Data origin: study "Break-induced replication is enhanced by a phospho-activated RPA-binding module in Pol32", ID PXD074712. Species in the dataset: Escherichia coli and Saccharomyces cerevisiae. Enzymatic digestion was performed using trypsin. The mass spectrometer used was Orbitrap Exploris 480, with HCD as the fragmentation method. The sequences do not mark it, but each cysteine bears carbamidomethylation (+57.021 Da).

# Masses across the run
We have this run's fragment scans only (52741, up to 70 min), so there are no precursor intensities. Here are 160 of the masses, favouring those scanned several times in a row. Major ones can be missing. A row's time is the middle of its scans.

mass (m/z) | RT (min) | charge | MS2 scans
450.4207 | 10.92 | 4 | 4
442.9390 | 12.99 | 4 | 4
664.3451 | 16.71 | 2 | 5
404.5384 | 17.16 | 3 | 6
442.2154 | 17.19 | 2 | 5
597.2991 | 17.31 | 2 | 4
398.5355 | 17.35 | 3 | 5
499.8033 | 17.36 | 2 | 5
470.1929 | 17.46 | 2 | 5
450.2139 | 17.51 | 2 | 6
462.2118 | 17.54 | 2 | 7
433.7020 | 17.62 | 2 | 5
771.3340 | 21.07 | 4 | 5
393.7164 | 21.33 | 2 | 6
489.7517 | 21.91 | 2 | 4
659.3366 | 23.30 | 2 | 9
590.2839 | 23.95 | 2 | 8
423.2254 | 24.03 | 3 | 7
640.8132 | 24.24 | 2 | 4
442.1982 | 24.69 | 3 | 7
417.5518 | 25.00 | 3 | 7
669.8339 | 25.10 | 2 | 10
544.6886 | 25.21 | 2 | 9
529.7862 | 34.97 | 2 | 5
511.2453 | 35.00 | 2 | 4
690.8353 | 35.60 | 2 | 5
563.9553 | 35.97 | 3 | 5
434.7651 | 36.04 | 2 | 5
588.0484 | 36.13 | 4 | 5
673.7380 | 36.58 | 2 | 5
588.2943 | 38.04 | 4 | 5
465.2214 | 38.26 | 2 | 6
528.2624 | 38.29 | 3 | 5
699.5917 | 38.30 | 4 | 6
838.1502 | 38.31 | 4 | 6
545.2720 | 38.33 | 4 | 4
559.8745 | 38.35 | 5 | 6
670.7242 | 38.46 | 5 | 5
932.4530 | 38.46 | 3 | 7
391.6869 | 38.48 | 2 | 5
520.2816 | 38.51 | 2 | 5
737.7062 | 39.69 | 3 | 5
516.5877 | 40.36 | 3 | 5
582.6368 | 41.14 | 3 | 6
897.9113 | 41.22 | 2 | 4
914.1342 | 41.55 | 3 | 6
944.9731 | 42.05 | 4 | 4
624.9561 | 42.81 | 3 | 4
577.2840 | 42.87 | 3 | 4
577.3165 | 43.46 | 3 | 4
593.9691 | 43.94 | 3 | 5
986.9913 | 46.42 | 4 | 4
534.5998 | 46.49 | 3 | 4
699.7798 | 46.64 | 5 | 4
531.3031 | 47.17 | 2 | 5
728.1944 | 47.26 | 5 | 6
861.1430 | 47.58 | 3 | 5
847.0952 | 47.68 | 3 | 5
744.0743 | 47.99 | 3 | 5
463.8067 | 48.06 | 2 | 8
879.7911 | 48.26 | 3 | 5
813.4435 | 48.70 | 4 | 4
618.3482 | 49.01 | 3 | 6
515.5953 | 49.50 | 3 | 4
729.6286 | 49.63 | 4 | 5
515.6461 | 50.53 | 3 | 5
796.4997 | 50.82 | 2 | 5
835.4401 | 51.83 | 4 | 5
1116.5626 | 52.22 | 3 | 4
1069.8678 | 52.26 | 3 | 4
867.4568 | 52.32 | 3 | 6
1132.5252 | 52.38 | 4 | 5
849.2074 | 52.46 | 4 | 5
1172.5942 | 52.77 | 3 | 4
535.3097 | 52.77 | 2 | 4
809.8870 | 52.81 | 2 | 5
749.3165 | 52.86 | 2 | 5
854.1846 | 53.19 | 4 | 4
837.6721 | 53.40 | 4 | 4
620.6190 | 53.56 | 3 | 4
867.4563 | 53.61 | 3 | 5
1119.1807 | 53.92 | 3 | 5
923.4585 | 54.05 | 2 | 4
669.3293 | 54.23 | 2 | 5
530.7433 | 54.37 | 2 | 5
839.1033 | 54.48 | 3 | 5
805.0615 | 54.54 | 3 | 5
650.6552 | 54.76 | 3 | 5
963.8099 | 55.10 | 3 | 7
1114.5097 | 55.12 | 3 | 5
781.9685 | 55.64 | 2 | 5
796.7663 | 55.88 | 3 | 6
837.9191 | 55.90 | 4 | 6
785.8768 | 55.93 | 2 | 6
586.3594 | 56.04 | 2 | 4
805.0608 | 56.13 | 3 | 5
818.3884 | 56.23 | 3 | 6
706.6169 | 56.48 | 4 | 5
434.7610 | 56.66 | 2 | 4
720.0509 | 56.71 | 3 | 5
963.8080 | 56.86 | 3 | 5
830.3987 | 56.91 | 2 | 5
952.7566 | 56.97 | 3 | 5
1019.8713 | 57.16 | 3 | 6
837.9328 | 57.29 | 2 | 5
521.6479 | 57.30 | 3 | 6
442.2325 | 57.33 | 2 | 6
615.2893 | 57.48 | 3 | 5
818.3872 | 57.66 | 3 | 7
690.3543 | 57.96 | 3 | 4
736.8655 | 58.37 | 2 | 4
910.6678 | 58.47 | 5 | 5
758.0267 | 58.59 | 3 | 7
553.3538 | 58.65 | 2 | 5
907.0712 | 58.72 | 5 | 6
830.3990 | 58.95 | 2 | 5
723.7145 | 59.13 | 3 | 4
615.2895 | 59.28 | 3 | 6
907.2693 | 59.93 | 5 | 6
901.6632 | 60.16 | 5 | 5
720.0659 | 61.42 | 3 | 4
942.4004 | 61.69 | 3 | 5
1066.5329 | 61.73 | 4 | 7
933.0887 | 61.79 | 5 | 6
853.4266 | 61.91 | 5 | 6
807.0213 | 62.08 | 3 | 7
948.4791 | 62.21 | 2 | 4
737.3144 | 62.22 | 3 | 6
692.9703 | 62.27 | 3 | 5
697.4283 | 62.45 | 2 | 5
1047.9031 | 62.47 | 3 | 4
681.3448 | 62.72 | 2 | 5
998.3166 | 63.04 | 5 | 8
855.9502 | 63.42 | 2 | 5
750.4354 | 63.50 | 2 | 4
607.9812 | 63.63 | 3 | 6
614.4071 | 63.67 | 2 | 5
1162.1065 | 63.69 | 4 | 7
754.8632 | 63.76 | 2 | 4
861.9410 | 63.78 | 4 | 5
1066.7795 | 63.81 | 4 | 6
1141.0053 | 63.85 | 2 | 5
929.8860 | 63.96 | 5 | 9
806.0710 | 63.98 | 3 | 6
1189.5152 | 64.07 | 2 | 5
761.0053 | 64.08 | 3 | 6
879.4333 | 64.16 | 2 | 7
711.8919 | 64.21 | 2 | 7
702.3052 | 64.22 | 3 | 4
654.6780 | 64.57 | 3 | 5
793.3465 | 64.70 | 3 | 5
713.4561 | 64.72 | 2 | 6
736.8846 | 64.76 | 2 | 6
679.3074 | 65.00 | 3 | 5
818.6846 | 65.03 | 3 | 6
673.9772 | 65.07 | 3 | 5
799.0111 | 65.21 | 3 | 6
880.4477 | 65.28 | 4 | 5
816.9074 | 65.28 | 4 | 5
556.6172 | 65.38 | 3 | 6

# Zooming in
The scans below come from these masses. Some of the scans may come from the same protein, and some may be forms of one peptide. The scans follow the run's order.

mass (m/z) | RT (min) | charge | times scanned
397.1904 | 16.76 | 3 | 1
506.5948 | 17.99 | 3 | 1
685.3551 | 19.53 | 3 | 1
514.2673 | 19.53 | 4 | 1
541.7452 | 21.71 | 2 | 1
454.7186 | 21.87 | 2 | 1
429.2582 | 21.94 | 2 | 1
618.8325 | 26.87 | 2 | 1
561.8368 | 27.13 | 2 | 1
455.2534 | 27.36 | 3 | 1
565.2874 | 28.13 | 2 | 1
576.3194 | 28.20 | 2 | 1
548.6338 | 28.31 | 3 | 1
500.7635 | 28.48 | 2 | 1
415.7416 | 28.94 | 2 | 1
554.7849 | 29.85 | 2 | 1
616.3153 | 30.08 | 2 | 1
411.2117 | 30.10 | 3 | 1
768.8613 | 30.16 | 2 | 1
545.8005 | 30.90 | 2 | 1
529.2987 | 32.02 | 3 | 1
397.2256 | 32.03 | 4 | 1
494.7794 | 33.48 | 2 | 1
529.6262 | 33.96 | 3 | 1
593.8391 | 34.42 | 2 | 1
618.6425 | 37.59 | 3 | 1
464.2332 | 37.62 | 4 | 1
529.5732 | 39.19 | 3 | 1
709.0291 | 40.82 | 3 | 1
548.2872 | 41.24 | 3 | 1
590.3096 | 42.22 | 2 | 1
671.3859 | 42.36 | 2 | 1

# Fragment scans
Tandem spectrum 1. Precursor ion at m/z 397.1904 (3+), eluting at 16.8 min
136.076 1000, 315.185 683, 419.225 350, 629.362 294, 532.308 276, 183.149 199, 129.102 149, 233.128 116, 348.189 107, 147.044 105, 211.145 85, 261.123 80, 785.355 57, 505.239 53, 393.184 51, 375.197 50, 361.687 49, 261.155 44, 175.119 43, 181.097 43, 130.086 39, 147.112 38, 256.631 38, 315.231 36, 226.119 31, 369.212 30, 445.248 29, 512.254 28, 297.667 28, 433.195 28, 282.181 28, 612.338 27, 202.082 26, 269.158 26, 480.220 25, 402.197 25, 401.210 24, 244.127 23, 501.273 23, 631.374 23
Candidate: YQLGSEHAER
Confidence: doubtful
Protein: Ribosomal RNA large subunit methyltransferase J (rlmJ, P37634), if the peptide is right
Matched peaks: 136.076: immonium Y | 785.355: y(7) | 505.239: y(9)-NH3^2 | 393.184: y(7)^2 | 375.197: y(3) | 175.119: y(1) | 256.631: y(4)^2 | 512.254: y(4)

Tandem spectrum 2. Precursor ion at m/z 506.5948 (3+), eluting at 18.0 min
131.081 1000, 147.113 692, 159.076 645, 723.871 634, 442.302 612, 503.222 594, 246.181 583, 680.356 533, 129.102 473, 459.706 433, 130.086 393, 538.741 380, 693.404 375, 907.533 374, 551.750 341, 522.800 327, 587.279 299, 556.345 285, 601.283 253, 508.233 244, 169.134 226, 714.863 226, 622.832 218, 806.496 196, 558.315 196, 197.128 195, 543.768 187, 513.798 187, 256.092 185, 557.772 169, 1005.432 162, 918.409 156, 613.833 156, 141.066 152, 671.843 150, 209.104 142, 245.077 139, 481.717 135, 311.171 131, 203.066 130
Candidate: ASDEAHTIHNPVVK
Confidence: confident
Protein: Sec-independent protein translocase protein TatB (tatB, P69426)
Matched peaks: 131.081: a(2) | 147.113: y(1) | 159.076: b(2) | 723.871: y(13)^2 | 442.302: y(4) | 246.181: y(2) | 680.356: y(12)^2 | 129.102: y(1)-H2O | 130.086: y(1)-NH3 | 538.741: b(10)^2 | 693.404: y(6) | 907.533: y(8) | 522.800: y(9)^2 | 556.345: y(5) | 169.134: internal-PV-CO | 714.863: y(13)-H2O^2 | 806.496: y(7) | 558.315: y(10)^2 | 197.128: internal-PV | 513.798: y(9)-H2O^2 | 256.092: b(3)-H2O | 613.833: y(11)-H2O^2 | 141.066: b(2)-H2O | 671.843: y(12)-NH3^2 | 209.104: internal-AH | 245.077: internal-DE | 481.717: b(9)^2 | 311.171: internal-NPV | 203.066: internal-SD

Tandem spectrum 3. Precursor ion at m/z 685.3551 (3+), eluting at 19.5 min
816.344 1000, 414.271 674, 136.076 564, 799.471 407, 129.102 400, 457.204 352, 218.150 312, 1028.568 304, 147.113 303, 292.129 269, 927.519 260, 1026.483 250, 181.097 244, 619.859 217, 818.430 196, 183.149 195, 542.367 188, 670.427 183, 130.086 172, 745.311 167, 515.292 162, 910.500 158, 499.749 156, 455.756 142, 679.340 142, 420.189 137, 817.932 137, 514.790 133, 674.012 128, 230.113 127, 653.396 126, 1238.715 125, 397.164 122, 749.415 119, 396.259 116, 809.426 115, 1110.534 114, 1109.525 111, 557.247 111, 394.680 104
Candidate: YQQHGMAPLTQEQKPVAK
Confidence: confident
Protein: Cell division protein FtsZ (ftsZ, P0A9A8)
Matched peaks: 816.344: b(7) | 414.271: y(4) | 136.076: immonium Y | 799.471: y(7) | 129.102: y(1)-H2O | 457.204: b(8)^2 | 218.150: y(2) | 1028.568: y(9) | 147.113: y(1) | 292.129: b(2) | 927.519: y(8) | 1026.483: b(9) | 619.859: y(11)^2 | 818.430: y(15)^2 iso1 | 542.367: y(5) | 670.427: y(6) | 130.086: y(1)-NH3 | 745.311: b(6) | 515.292: y(9)^2 iso1 | 910.500: y(8)-NH3 | 455.756: y(8)-NH3^2 | 420.189: b(3) | 817.932: y(15)^2 | 514.790: y(9)^2 | 230.113: internal-TQ | 653.396: y(6)-NH3 | 1238.715: y(11) | 397.164: internal-HGMA | 749.415: y(14)^2 | 396.259: y(4)-H2O | 809.426: y(15)-NH3^2 | 1110.534: b(10)-H2O iso1 | 1109.525: b(10)-H2O | 557.247: b(4)

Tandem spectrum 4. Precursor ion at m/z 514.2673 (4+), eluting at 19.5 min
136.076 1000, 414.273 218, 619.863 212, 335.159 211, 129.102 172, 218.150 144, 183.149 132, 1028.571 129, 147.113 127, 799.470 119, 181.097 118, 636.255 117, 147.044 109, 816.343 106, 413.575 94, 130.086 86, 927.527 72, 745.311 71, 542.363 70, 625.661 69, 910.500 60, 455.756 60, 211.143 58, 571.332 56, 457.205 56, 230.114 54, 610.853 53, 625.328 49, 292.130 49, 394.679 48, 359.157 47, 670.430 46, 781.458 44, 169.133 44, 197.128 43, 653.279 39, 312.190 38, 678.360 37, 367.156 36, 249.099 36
Same neutral mass as scan 3, in a different charge state and at about the same time. Shared peaks include that scan's y(2), y(4), y(5), y(6), y(7), y(8), y(9) and y(11)^2.
Candidate: YQQHGMAPLTQEQKPVAK
Confidence: confident
Protein: Cell division protein FtsZ (ftsZ, P0A9A8)
Matched peaks: 136.076: immonium Y | 414.273: y(4) | 619.863: y(11)^2 | 129.102: y(1)-H2O | 218.150: y(2) | 183.149: internal-PL-CO | 1028.571: y(9) | 147.113: y(1) | 799.470: y(7) | 816.343: b(7) | 413.575: y(11)^3 | 130.086: y(1)-NH3 | 927.527: y(8) | 745.311: b(6) | 542.363: y(5) | 910.500: y(8)-NH3 | 455.756: y(8)-NH3^2 | 211.143: internal-PL | 571.332: y(10)^2 | 457.205: b(8)^2 | 230.114: internal-TQ | 610.853: y(11)-H2O^2 | 292.130: b(2) | 359.157: internal-TQE | 670.430: y(6) | 781.458: y(7)-H2O | 169.133: internal-PV-CO | 197.128: internal-PV | 312.190: internal-PLT

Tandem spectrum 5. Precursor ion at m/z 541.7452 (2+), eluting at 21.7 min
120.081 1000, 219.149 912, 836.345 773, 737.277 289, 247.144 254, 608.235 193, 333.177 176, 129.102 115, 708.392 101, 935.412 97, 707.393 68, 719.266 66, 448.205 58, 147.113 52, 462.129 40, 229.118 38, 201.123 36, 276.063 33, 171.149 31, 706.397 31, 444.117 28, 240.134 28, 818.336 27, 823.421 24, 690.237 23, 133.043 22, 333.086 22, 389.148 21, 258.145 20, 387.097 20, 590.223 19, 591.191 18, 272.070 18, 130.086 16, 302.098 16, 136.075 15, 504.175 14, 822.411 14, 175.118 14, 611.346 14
Candidate: FVVECDGEK
Confidence: confident
Protein: Spermidine N(1)-acetyltransferase (speG, P0A952)
Matched peaks: 120.081: immonium F | 219.149: a(2) | 836.345: y(7) | 737.277: y(6) | 247.144: b(2) | 608.235: y(5) | 333.177: y(3) | 129.102: y(1)-H2O | 935.412: y(8) | 719.266: y(6)-H2O | 448.205: y(4) | 147.113: y(1) | 462.129: internal-ECDG | 229.118: internal-VE | 201.123: internal-VE-CO | 276.063: internal-CD | 818.336: y(7)-H2O | 133.043: immonium C(cam) | 333.086: internal-CDG | 389.148: internal-VEC | 258.145: y(2)-H2O | 590.223: y(5)-H2O | 130.086: y(1)-NH3 | 302.098: internal-DGE | 504.175: internal-VECD

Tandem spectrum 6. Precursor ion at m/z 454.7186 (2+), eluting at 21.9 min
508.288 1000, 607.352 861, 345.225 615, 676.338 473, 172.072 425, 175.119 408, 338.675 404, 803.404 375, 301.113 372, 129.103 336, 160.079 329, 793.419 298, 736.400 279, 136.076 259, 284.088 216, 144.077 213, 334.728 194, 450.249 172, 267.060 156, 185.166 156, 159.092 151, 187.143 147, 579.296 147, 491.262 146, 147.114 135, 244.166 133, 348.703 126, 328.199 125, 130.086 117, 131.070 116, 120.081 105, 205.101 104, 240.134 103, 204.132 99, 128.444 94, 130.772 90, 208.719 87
Candidate: not identified

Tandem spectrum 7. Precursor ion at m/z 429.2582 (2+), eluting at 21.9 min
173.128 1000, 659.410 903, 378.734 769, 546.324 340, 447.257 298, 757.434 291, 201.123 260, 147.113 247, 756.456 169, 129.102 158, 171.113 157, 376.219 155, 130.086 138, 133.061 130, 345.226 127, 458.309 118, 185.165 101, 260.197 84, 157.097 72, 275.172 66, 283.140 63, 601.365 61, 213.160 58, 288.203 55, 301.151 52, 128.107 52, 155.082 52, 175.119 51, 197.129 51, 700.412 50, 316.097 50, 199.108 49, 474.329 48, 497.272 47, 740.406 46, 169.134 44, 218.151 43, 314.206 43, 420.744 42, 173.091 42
Candidate: TPGQTLLK
Confidence: confident
Protein: Spermidine N(1)-acetyltransferase (speG, P0A952)
Matched peaks: 659.410: y(6) | 378.734: y(7)^2 | 147.113: y(1) | 756.456: y(7) | 129.102: y(1)-H2O | 171.113: a(2) | 130.086: y(1)-NH3 | 260.197: y(2) | 283.140: internal-PGQ | 199.108: b(2) | 474.329: y(4) | 497.272: internal-PGQTL | 420.744: p-NH3^2

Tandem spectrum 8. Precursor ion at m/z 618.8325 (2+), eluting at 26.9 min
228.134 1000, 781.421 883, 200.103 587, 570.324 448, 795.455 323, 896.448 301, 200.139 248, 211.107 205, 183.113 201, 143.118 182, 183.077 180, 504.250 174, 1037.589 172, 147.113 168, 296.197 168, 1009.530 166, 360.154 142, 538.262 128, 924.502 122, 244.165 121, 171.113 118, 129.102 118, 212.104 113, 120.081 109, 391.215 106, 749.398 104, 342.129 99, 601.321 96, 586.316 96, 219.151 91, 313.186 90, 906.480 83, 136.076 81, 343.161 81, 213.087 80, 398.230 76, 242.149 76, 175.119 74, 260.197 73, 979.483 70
Candidate: LNIDPNPGTAPK
Confidence: leaning
Matched peaks: 228.134: b(2) | 781.421: y(8) | 570.324: y(6) | 896.448: y(9) | 200.139: a(2) | 211.107: b(2)-NH3 | 147.113: y(1) | 1009.530: y(10) | 538.262: internal-PNPGTA | 244.165: y(2) | 129.102: y(1)-H2O | 212.104: internal-PN | 391.215: y(8)^2 | 343.161: internal-NID | 213.087: internal-DP

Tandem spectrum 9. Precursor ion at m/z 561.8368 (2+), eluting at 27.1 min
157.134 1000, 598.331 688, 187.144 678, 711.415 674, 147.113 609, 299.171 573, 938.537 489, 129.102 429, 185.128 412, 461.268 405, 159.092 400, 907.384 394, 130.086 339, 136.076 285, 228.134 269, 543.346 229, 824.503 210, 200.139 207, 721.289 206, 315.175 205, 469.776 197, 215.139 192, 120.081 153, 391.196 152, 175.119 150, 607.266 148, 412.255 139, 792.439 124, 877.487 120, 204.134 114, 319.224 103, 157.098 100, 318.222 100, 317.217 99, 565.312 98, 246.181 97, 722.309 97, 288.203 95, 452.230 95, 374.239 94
Candidate: ALNLLHSAGVK
Confidence: confident
Protein: Tol-Pal system protein TolR (tolR, P0ABV8)
Matched peaks: 157.134: a(2) | 598.331: y(6) | 711.415: y(7) | 147.113: y(1) | 299.171: b(3) | 938.537: y(9) | 129.102: y(1)-H2O | 185.128: b(2) | 461.268: y(5) | 130.086: y(1)-NH3 | 228.134: internal-LN | 824.503: y(8) | 200.139: internal-LN-CO | 469.776: y(9)^2 | 412.255: b(4) | 877.487: b(9) | 157.098: internal-GV | 246.181: y(2) | 374.239: y(4)

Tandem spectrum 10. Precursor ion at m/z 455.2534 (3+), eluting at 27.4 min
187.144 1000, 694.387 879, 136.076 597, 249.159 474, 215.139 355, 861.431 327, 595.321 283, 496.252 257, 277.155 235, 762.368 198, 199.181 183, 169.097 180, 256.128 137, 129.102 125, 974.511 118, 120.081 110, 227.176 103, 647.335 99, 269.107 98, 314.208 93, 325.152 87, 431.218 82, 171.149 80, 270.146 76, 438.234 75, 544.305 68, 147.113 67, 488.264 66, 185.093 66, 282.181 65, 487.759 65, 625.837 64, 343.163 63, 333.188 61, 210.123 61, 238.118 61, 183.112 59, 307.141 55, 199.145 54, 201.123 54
Candidate: LYLIVDKENEK
Confidence: confident
Protein: Spermidine N(1)-acetyltransferase (speG, P0A952)
Matched peaks: 136.076: immonium Y | 249.159: a(2) | 861.431: y(7) | 277.155: b(2) | 762.368: y(6) | 129.102: y(1)-H2O | 974.511: y(8) | 647.335: y(5) | 431.218: y(7)^2 | 544.305: y(9)^2 | 147.113: y(1) | 488.264: y(8)^2 iso1 | 487.759: y(8)^2 | 625.837: y(10)^2
Probably mixed in: TIVVYGTR/2 at m/z 454.76, with 215.139: b(2) | 314.208: b(3) | 333.188: y(3) | 496.252: y(4) | 595.321: y(5) | 694.387: y(6)

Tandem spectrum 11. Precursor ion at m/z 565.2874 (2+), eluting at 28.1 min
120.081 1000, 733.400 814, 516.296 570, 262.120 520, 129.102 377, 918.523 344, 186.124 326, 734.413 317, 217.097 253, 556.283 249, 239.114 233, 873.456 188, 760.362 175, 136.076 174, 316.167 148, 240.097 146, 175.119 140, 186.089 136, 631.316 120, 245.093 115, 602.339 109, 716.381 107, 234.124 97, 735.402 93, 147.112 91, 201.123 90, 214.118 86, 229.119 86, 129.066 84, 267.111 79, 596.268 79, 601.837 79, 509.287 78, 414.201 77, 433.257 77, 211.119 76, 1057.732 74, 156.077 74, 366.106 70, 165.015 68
Candidate: QQIEDPIMR
Confidence: confident
Protein: Uncharacterized electron transport protein YkgF (ykgF, P77536)
Matched peaks: 516.296: y(4) | 556.283: p-H2O^2 | 239.114: b(2)-H2O | 873.456: y(7) | 760.362: y(6) | 316.167: y(5)^2 | 240.097: b(2)-NH3 | 175.119: y(1) | 631.316: y(5) | 596.268: b(5)-H2O

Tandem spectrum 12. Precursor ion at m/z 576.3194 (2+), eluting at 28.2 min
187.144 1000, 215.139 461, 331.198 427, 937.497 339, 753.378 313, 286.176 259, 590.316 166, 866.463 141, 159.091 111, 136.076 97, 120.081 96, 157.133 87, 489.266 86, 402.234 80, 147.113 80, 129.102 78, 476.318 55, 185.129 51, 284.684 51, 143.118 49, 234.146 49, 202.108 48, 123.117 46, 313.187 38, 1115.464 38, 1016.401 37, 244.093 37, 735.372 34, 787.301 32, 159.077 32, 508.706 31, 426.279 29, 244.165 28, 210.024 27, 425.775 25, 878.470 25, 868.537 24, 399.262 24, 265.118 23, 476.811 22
Candidate: TLALYTSAPSK
Confidence: confident
Protein: HTH-type transcriptional regulator HdfR (hdfR, Q8XAW1)
Matched peaks: 187.144: a(2) | 215.139: b(2) | 331.198: y(3) | 937.497: y(9) | 753.378: y(7) | 286.176: b(3) | 590.316: y(6) | 866.463: y(8) | 136.076: immonium Y | 157.133: internal-LA-CO | 489.266: y(5) | 402.234: y(4) | 147.113: y(1) | 129.102: y(1)-H2O | 185.129: internal-LA | 234.146: y(2) | 313.187: y(3)-H2O | 735.372: y(7)-H2O | 159.077: internal-SA | 399.262: b(4) | 265.118: internal-YT

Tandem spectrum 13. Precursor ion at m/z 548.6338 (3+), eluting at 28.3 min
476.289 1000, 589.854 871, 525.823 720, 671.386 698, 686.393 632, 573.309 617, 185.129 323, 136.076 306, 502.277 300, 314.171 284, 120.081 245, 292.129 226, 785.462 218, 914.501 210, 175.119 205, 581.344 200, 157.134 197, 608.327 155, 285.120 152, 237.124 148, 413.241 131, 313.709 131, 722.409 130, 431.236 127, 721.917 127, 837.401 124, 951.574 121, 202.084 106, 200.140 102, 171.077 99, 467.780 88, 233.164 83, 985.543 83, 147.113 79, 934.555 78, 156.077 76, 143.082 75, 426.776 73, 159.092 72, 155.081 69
Candidate: GGSTYQVPVEVRPVR
Confidence: confident
Protein: Small ribosomal subunit protein uS7 (rpsG, P66607)
Matched peaks: 476.289: y(8)^2 | 589.854: y(10)^2 | 525.823: y(9)^2 | 671.386: y(11)^2 | 136.076: immonium Y | 292.129: internal-YQ | 175.119: y(1) | 581.344: y(10)-NH3^2 | 285.120: b(4)-H2O | 313.709: y(5)^2 | 721.917: y(12)^2 | 951.574: y(8) | 202.084: b(3) | 467.780: y(8)-NH3^2 | 934.555: y(8)-NH3

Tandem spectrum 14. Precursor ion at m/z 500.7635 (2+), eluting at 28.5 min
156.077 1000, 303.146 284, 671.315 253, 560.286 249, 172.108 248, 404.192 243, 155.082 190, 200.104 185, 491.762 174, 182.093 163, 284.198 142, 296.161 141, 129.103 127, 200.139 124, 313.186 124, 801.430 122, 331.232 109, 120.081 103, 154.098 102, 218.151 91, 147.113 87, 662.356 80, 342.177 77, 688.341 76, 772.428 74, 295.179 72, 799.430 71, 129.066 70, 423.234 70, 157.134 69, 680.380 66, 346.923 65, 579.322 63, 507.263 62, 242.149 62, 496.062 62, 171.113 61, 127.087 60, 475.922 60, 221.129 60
Candidate: QALQGVTFH
Confidence: confident
Protein: Cell division ATP-binding protein FtsE (ftsE, P0A9R9)
Matched peaks: 156.077: y(1) | 303.146: y(2) | 671.315: y(6)-NH3 | 560.286: y(5) | 172.108: a(2) | 404.192: y(3) | 200.104: b(2) | 491.762: p-H2O^2 | 182.093: b(2)-H2O | 296.161: b(3)-NH3 | 313.186: b(3) | 801.430: y(7) | 120.081: immonium F | 688.341: y(6) | 295.179: b(3)-H2O | 423.234: b(4)-H2O | 680.380: b(7)-H2O | 579.322: b(6)-H2O | 242.149: internal-LQ

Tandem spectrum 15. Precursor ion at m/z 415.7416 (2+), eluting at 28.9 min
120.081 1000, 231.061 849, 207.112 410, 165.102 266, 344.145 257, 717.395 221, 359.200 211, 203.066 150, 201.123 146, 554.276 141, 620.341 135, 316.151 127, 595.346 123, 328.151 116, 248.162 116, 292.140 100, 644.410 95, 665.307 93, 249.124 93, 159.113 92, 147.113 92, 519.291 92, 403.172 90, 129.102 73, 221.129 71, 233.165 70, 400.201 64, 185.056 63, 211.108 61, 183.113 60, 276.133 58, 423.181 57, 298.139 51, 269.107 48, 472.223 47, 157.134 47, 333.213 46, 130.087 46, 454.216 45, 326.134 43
Candidate: IPTWSVK
Confidence: fairly confident
Protein: Lipopolysaccharide export system protein LptC (lptC, P0ADW1)
Matched peaks: 717.395: y(6) | 359.200: y(6)^2 | 620.341: y(5) | 147.113: y(1) | 519.291: y(4) | 129.102: y(1)-H2O | 333.213: y(3) | 130.087: y(1)-NH3

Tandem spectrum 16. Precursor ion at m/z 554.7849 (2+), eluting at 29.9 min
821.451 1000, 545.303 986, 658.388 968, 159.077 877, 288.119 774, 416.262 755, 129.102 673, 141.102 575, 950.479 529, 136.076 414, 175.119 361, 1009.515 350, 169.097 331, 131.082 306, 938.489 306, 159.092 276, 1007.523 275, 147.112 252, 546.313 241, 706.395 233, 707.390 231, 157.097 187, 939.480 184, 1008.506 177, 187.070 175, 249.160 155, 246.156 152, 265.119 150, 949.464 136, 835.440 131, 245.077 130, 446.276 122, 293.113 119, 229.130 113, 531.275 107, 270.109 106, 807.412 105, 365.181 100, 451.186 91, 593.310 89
Candidate: TGEYLEGIAR
Confidence: confident
Protein: Ribosomal RNA large subunit methyltransferase J (rlmJ, P37634)
Matched peaks: 821.451: y(7) | 545.303: y(5) | 658.388: y(6) | 159.077: b(2) | 288.119: b(3) | 416.262: y(4) | 136.076: immonium Y | 175.119: y(1) | 131.082: a(2) | 1007.523: y(9) | 187.070: internal-GE | 246.156: y(2) | 265.119: internal-EY-CO | 293.113: internal-EY | 229.130: y(2)-NH3 | 270.109: b(3)-H2O | 451.186: b(4)

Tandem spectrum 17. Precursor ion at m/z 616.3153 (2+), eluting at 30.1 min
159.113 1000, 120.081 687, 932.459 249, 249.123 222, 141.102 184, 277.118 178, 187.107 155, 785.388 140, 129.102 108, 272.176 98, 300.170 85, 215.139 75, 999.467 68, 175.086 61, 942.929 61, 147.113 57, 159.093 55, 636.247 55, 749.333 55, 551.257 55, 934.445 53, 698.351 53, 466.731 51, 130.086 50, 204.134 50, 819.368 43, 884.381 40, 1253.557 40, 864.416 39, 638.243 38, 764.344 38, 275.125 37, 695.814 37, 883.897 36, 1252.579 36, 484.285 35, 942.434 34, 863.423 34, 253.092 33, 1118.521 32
Candidate: IWFSGHDITR
Confidence: fairly confident
Protein: Cell division ATP-binding protein FtsE (ftsE, P0A9R9)
Matched peaks: 120.081: immonium F | 932.459: y(8) | 785.388: y(7) | 272.176: a(2) | 300.170: b(2) | 159.093: immonium W | 551.257: y(9)-NH3^2 | 698.351: y(6) | 466.731: y(8)^2 | 1118.521: y(9)

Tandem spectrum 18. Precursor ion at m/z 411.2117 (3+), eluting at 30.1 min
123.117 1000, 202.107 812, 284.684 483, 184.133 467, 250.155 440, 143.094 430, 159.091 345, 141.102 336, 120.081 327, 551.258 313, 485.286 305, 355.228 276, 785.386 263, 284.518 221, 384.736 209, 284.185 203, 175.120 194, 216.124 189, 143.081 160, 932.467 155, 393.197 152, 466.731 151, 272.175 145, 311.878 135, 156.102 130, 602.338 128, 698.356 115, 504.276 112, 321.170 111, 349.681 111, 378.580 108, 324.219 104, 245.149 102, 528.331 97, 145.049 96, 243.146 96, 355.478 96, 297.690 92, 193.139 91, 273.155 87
Same neutral mass as scan 17, in a different charge state and at about the same time. Shared peaks include that scan's y(6), y(7) and y(8)^2.
Candidate: IWFSGHDITR
Confidence: confident
Protein: Cell division ATP-binding protein FtsE (ftsE, P0A9R9)
Matched peaks: 159.091: immonium W | 120.081: immonium F | 551.258: y(9)-NH3^2 | 785.386: y(7) | 175.120: y(1) | 393.197: y(7)^2 | 466.731: y(8)^2 | 272.175: a(2) | 698.356: y(6) | 504.276: y(4) | 321.170: y(5)^2 | 349.681: y(6)^2

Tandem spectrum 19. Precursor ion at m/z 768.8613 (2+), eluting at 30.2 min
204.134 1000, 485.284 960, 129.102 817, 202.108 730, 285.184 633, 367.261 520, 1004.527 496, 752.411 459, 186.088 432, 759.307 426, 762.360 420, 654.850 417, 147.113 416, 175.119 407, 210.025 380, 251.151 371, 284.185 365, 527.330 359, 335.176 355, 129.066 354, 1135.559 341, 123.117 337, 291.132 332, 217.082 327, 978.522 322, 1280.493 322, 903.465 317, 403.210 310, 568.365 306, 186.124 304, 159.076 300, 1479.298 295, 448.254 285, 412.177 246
Candidate: TDGQMTNNNLLMGK
Confidence: confident
Protein: Iron-sulfur cluster assembly protein SufD (sufD, P77689)
Matched peaks: 204.134: y(2) | 129.102: y(1)-H2O | 1004.527: y(9) | 147.113: y(1) | 335.176: y(3) | 1135.559: y(10) | 217.082: b(2) | 903.465: y(8) | 186.124: y(2)-H2O | 448.254: y(4)

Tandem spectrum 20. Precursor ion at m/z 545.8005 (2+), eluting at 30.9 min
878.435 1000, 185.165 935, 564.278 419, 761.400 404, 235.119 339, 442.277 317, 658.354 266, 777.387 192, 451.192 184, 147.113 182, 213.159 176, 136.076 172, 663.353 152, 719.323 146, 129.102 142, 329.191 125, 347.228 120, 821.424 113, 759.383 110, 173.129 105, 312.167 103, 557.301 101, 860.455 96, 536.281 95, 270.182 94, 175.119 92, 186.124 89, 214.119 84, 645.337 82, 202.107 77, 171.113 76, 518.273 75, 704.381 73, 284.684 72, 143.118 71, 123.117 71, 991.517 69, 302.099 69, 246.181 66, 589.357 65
Candidate: VIGYTDLPGR
Confidence: confident
Protein: NAD(P) transhydrogenase subunit alpha (pntA, P07001)
Matched peaks: 878.435: y(8) | 185.165: a(2) | 442.277: y(4) | 658.354: y(6) | 213.159: b(2) | 136.076: immonium Y | 329.191: y(3) | 821.424: y(7) | 312.167: y(3)-NH3 | 557.301: y(5) | 270.182: b(3) | 175.119: y(1) | 171.113: internal-IG | 143.118: internal-IG-CO | 991.517: y(9)
Probably mixed in: HPSEIVNVGDEITVK/3 at m/z 546.29, with 147.113: y(1) | 235.119: b(2) | 246.181: y(2) | 347.228: y(3) | 451.192: b(4) | 564.278: b(5) | 589.357: y(5) | 704.381: y(6) | 761.400: y(7) | 777.387: b(7)

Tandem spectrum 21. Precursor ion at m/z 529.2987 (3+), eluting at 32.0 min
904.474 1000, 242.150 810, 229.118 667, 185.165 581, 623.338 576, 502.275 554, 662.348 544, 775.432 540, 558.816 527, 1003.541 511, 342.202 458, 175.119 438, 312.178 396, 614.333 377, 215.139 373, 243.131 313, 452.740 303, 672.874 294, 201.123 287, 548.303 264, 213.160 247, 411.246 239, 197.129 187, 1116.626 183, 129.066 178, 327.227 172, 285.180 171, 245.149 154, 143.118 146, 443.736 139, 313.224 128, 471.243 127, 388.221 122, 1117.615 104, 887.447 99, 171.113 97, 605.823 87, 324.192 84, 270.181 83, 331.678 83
Candidate: AGLVELVEINHVHR
Confidence: confident
Protein: Spermidine N(1)-acetyltransferase (speG, P0A952)
Matched peaks: 904.474: y(7) | 242.150: b(3) | 229.118: internal-VE | 185.165: internal-LV-CO | 623.338: y(10)^2 | 502.275: y(8)^2 | 662.348: y(5) | 775.432: y(6) | 558.816: y(9)^2 | 1003.541: y(8) | 342.202: internal-LVE | 175.119: y(1) | 312.178: y(2) | 614.333: y(10)-H2O^2 | 452.740: y(7)^2 | 672.874: y(11)^2 | 201.123: internal-VE-CO | 548.303: y(4) | 213.160: internal-LV | 411.246: y(3) | 1116.626: y(9) | 129.066: b(2) | 143.118: internal-GL-CO | 443.736: y(7)-H2O^2 | 471.243: internal-ELVE | 388.221: y(6)^2 | 887.447: y(7)-NH3 | 171.113: internal-GL | 324.192: internal-LVE-H2O | 270.181: internal-GLV | 331.678: y(5)^2

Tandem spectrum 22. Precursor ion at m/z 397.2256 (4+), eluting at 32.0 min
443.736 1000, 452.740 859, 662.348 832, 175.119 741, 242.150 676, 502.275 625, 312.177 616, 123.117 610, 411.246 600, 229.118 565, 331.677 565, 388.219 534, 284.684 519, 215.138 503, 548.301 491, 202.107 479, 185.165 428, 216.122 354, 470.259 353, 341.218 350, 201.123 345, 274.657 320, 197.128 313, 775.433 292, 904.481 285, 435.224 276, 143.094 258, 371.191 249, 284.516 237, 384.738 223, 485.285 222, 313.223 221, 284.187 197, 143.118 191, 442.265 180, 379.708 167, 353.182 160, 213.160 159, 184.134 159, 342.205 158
The same neutral mass as scan 21, in a different charge state and at about the same time. Recurring here: scan 21's y(4), y(5), y(5)^2, y(6), y(6)^2, y(7), y(7)^2 and y(8)^2.
Candidate: AGLVELVEINHVHR
Confidence: confident
Protein: Spermidine N(1)-acetyltransferase (speG, P0A952)
Matched peaks: 443.736: y(7)-H2O^2 | 452.740: y(7)^2 | 662.348: y(5) | 175.119: y(1) | 242.150: b(3) | 502.275: y(8)^2 | 312.177: y(2) | 411.246: y(3) | 229.118: internal-VE | 331.677: y(5)^2 | 388.219: y(6)^2 | 548.301: y(4) | 185.165: internal-LV-CO | 470.259: b(5) | 341.218: b(4) | 201.123: internal-VE-CO | 274.657: y(4)^2 | 775.433: y(6) | 904.481: y(7) | 313.223: a(4) | 442.265: a(5) | 379.708: y(6)-NH3^2 | 213.160: internal-LV

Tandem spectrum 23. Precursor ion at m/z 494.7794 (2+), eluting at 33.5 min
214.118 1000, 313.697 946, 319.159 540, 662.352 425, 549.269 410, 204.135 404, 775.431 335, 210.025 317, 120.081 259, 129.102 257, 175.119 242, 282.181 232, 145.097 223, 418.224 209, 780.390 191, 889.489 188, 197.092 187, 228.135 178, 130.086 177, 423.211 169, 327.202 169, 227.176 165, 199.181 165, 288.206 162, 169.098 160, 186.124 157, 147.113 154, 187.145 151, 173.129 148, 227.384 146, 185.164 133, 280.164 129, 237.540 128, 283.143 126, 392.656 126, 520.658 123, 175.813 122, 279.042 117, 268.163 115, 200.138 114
Candidate: VNILMVDGK
Confidence: confident
Protein: Small ribosomal subunit protein uS7 (rpsG, P66607)
Matched peaks: 214.118: b(2) | 319.159: y(3) | 662.352: y(6) | 549.269: y(5) | 204.135: y(2) | 775.431: y(7) | 129.102: y(1)-H2O | 418.224: y(4) | 889.489: y(8) | 197.092: b(2)-NH3 | 228.135: internal-NI | 130.086: y(1)-NH3 | 327.202: b(3) | 227.176: internal-IL | 199.181: internal-IL-CO | 186.124: a(2) | 147.113: y(1) | 200.138: internal-NI-CO

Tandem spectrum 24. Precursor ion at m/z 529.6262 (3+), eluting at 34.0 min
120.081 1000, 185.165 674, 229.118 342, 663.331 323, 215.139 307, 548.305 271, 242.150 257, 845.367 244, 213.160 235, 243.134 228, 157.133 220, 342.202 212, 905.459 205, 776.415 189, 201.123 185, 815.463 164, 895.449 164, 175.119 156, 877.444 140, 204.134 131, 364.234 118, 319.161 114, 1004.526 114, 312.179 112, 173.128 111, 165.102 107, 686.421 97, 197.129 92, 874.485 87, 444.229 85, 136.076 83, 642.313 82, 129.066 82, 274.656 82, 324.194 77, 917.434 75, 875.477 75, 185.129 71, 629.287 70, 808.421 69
Compared with scan 21, the neutral mass is about 0.98 Da heavier. Recurring here: scan 21's b(2), b(3), y(1), y(2) and y(4). Shifted by that mass: that scan's y(5) to 663.331, y(6) to 776.415, y(7) to 905.459, y(8) to 1004.526.
Candidate: AGLVELVEIN[Deamidated]HVHR
Confidence: confident
Protein: Spermidine N(1)-acetyltransferase (speG, P0A952)
Matched peaks: 663.331: y(5) | 548.305: y(4) | 242.150: b(3) | 342.202: internal-LVE | 905.459: y(7) | 776.415: y(6) | 175.119: y(1) | 1004.526: y(8) | 312.179: y(2) | 444.229: y(7)-H2O^2 | 129.066: b(2) | 274.656: y(4)^2 | 324.194: internal-LVE-H2O

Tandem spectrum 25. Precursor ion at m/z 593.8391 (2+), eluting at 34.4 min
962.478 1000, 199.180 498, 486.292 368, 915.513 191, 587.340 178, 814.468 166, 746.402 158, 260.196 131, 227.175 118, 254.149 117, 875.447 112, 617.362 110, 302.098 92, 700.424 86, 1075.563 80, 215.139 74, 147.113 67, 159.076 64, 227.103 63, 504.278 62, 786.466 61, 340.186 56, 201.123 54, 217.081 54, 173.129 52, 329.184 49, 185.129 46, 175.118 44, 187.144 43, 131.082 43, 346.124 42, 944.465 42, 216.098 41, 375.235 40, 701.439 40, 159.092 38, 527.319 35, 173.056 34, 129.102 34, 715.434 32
Candidate: ASLTNLTPELK
Confidence: confident
Protein: Sec-independent protein translocase protein TatB (tatB, P69426)
Matched peaks: 486.292: y(4) | 915.513: y(8) | 587.340: y(5) | 814.468: y(7) | 260.196: y(2) | 254.149: b(3)-H2O | 700.424: y(6) | 147.113: y(1) | 159.076: b(2) | 340.186: internal-PEL | 329.184: internal-LTN | 131.082: a(2) | 129.102: y(1)-H2O
Probably mixed in: LISEEIELSR/2 at m/z 594.83, with 175.118: y(1) | 227.175: b(2) | 375.235: y(3) | 504.278: y(4) | 617.362: y(5) | 746.402: y(6) | 875.447: y(7) | 962.478: y(8) | 1075.563: y(9)

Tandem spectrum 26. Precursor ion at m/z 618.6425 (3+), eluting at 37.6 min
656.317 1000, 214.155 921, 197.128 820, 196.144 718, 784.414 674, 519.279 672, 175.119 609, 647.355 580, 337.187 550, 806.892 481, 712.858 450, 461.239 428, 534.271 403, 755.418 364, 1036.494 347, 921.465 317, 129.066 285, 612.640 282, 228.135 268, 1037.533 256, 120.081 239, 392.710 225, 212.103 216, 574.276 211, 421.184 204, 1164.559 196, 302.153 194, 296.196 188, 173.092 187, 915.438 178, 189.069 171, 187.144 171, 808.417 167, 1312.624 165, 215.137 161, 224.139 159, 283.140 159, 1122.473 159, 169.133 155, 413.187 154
Candidate: QIGMIFQDHHLLMDR
Confidence: confident
Protein: Cell division ATP-binding protein FtsE (ftsE, P0A9R9)
Matched peaks: 656.317: y(10)^2 | 214.155: a(2) | 784.414: y(6) | 175.119: y(1) | 647.355: y(5) | 806.892: y(13)^2 | 712.858: y(11)^2 | 461.239: y(7)^2 | 534.271: y(4) | 1036.494: y(8) | 921.465: y(7) | 612.640: p-H2O^3 | 120.081: immonium F | 392.710: y(6)^2 | 421.184: y(3) | 1164.559: y(9) | 302.153: internal-IGM | 915.438: b(8)-H2O | 189.069: internal-GM | 224.139: b(2)-H2O | 413.187: b(4)-NH3

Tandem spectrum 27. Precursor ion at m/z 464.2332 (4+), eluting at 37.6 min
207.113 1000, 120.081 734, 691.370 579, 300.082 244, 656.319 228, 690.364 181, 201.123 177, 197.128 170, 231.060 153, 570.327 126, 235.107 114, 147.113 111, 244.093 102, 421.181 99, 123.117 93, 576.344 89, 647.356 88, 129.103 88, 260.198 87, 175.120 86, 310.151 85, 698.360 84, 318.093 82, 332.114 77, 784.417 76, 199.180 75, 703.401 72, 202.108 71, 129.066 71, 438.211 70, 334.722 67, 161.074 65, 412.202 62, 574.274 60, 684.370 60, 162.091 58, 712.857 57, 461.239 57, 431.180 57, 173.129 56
Same neutral mass as scan 26, at another charge and at about the same time. Recurring here: that scan's y(1), y(3), y(5), y(6), y(7)^2, y(10)^2 and y(11)^2.
Candidate: QIGMIFQDHHLLMDR
Confidence: confident
Protein: Cell division ATP-binding protein FtsE (ftsE, P0A9R9)
Matched peaks: 120.081: immonium F | 656.319: y(10)^2 | 690.364: b(6) | 421.181: y(3) | 647.356: y(5) | 175.120: y(1) | 784.417: y(6) | 412.202: b(4)-H2O | 574.274: y(9)-NH3^2 | 712.857: y(11)^2 | 461.239: y(7)^2

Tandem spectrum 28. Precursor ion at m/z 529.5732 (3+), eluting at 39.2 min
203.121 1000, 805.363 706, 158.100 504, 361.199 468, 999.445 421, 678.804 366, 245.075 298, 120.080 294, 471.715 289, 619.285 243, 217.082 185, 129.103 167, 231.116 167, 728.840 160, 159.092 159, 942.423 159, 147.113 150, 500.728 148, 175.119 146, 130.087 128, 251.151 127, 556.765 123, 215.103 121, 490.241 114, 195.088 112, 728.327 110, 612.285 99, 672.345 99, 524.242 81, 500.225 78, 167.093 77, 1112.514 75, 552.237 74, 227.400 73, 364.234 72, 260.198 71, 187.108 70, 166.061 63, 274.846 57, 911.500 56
Candidate: MVDELGHWEEWR
Confidence: confident
Protein: Uncharacterized electron transport protein YkgF (ykgF, P77536)
Matched peaks: 203.121: a(2) | 805.363: y(5) | 361.199: y(2) | 999.445: y(7) | 678.804: y(10)^2 | 245.075: internal-DE | 471.715: y(6)^2 | 619.285: y(4) | 217.082: internal-DE-CO | 231.116: b(2) | 159.092: immonium W | 942.423: y(6) | 175.119: y(1) | 556.765: y(8)^2 | 215.103: internal-VD | 490.241: y(3) | 195.088: internal-GH | 612.285: y(9)-H2O^2 | 500.225: y(7)^2 | 167.093: internal-GH-CO | 187.108: internal-VD-CO

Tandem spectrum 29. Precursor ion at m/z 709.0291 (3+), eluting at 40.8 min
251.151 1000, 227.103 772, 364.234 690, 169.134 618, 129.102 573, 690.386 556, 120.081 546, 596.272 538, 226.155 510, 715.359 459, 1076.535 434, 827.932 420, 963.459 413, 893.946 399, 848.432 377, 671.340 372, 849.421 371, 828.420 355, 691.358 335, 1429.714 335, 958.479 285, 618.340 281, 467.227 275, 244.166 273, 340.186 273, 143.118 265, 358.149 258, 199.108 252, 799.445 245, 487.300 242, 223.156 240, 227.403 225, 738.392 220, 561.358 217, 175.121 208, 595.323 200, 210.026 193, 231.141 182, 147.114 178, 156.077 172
Candidate: LPEMPKPQQLDTEMAQLR
Confidence: confident
Protein: Miniconductance mechanosensitive channel MscM (mscM, P39285)
Matched peaks: 715.359: y(12)^2 | 1076.535: y(9) | 827.932: y(14)^2 | 963.459: y(8) | 848.432: y(7) | 671.340: y(17)^3 | 1429.714: y(12) | 618.340: y(5) | 340.186: b(3) | 487.300: y(4) | 175.121: y(1)

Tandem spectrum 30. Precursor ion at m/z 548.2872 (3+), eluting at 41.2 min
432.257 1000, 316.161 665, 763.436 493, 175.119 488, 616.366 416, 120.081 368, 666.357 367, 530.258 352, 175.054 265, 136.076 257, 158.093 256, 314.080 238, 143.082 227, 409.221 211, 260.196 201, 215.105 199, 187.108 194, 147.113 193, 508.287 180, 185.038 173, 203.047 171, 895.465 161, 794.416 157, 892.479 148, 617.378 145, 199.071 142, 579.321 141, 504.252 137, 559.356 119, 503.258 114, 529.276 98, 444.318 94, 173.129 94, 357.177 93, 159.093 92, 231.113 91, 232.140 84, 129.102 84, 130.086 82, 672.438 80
Candidate: AAESLYLTQSAVSFR
Confidence: confident
Protein: HTH-type transcriptional regulator HdfR (hdfR, Q8XAW1)
Matched peaks: 175.119: y(1) | 120.081: immonium F | 666.357: y(6) | 136.076: immonium Y | 158.093: y(1)-NH3 | 143.082: b(2) | 409.221: y(3) | 508.287: y(4) | 895.465: y(8) | 794.416: y(7) | 579.321: y(5)

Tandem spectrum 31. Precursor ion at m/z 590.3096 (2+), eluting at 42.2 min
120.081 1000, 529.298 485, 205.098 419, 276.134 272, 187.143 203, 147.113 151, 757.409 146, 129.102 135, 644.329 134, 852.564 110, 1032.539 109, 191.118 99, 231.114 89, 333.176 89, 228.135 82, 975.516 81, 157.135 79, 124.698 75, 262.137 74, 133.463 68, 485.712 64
Candidate: FGAFLDPVADK
Confidence: fairly confident
Protein: CDP-diacylglycerol--glycerol-3-phosphate 3-phosphatidyltransferase (pgsA, P0ABG0)
Matched peaks: 120.081: immonium F | 529.298: y(5) | 205.098: b(2) | 276.134: b(3) | 147.113: y(1) | 757.409: y(7) | 129.102: y(1)-H2O | 644.329: y(6) | 1032.539: y(10) | 333.176: y(3) | 975.516: y(9) | 262.137: y(2)

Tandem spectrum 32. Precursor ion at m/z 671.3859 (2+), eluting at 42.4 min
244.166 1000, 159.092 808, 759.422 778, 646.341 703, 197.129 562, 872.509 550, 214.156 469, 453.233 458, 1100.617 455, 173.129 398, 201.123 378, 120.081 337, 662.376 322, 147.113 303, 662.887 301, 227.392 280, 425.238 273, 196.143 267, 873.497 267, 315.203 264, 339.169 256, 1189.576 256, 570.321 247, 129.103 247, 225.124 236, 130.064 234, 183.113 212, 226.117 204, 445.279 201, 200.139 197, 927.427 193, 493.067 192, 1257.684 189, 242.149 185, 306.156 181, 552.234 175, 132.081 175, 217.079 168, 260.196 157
Candidate: QLDLLITTEAPK
Confidence: confident
Protein: HTH-type transcriptional regulator HdfR (hdfR, Q8XAW1)
Matched peaks: 244.166: y(2) | 759.422: y(7) | 646.341: y(6) | 872.509: y(8) | 214.156: a(2) | 453.233: b(4)-NH3 | 1100.617: y(10) | 662.376: p-H2O^2 | 147.113: y(1) | 315.203: y(3) | 339.169: b(3)-H2O | 129.103: y(1)-H2O | 225.124: b(2)-NH3 | 242.149: b(2)

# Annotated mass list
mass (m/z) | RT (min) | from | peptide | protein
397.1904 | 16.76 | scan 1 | YQLGSEHAER (only a guess) | rlmJ, if the peptide is right
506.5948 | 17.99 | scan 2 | ASDEAHTIHNPVVK | tatB
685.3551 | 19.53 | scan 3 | YQQHGMAPLTQEQKPVAK | ftsZ
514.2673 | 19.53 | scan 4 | YQQHGMAPLTQEQKPVAK | ftsZ
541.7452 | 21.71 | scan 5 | FVVECDGEK | speG
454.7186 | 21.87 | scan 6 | unassigned | -
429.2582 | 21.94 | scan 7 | TPGQTLLK | speG
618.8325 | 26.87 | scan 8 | LNIDPNPGTAPK (uncertain) | -
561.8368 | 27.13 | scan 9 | ALNLLHSAGVK | tolR
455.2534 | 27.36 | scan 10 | LYLIVDKENEK | speG
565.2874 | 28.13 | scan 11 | QQIEDPIMR | ykgF
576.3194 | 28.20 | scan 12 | TLALYTSAPSK | hdfR
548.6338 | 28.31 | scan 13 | GGSTYQVPVEVRPVR | rpsG
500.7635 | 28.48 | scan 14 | QALQGVTFH | ftsE
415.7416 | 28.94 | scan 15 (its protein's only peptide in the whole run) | IPTWSVK | lptC (rests on one peptide)
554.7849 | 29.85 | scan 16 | TGEYLEGIAR | rlmJ
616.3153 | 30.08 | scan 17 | IWFSGHDITR | ftsE
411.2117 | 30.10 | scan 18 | IWFSGHDITR | ftsE
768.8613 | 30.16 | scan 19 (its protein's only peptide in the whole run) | TDGQMTNNNLLMGK | sufD (rests on one peptide)
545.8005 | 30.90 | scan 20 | VIGYTDLPGR | pntA
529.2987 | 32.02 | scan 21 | AGLVELVEINHVHR | speG
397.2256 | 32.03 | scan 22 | AGLVELVEINHVHR | speG
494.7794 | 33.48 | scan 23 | VNILMVDGK | rpsG
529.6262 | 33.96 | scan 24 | AGLVELVEIN[Deamidated]HVHR | speG
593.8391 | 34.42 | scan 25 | ASLTNLTPELK | tatB
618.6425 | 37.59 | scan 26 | QIGMIFQDHHLLMDR | ftsE
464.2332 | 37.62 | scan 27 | QIGMIFQDHHLLMDR | ftsE
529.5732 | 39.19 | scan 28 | MVDELGHWEEWR | ykgF
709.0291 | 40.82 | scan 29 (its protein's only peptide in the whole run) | LPEMPKPQQLDTEMAQLR | mscM (rests on one peptide)
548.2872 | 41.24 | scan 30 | AAESLYLTQSAVSFR | hdfR
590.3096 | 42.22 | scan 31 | FGAFLDPVADK | pgsA
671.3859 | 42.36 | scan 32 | QLDLLITTEAPK | hdfR

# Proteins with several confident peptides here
- Scans 2 and 25: 2 peptides of Sec-independent protein translocase protein TatB (tatB, P69426). These scans cover residues 69-79 and 104-117 of its 171 residues.
- Scans 5, 7, 10, 21, 22 and 24: 4 peptides of Spermidine N(1)-acetyltransferase (speG, P0A952). These scans cover residues 60-82, 120-130 and 175-182 of its 186 residues.
- Scans 11 and 28: 2 peptides of Uncharacterized electron transport protein YkgF (ykgF, P77536). These scans cover residues 16-24 and 41-52 of its 475 residues.
- Scans 12, 30 and 32: 3 peptides of HTH-type transcriptional regulator HdfR (hdfR, Q8XAW1). These scans cover residues 21-35, 141-152 and 165-175 of its 279 residues.
- Scans 13 and 23: 2 peptides of Small ribosomal subunit protein uS7 (rpsG, P66607). These scans cover residues 27-35 and 81-95 of its 156 residues.
- Scans 14, 17, 18, 26 and 27: 3 peptides of Cell division ATP-binding protein FtsE (ftsE, P0A9R9). These scans cover residues 16-24, 59-68 and 80-94 of its 222 residues.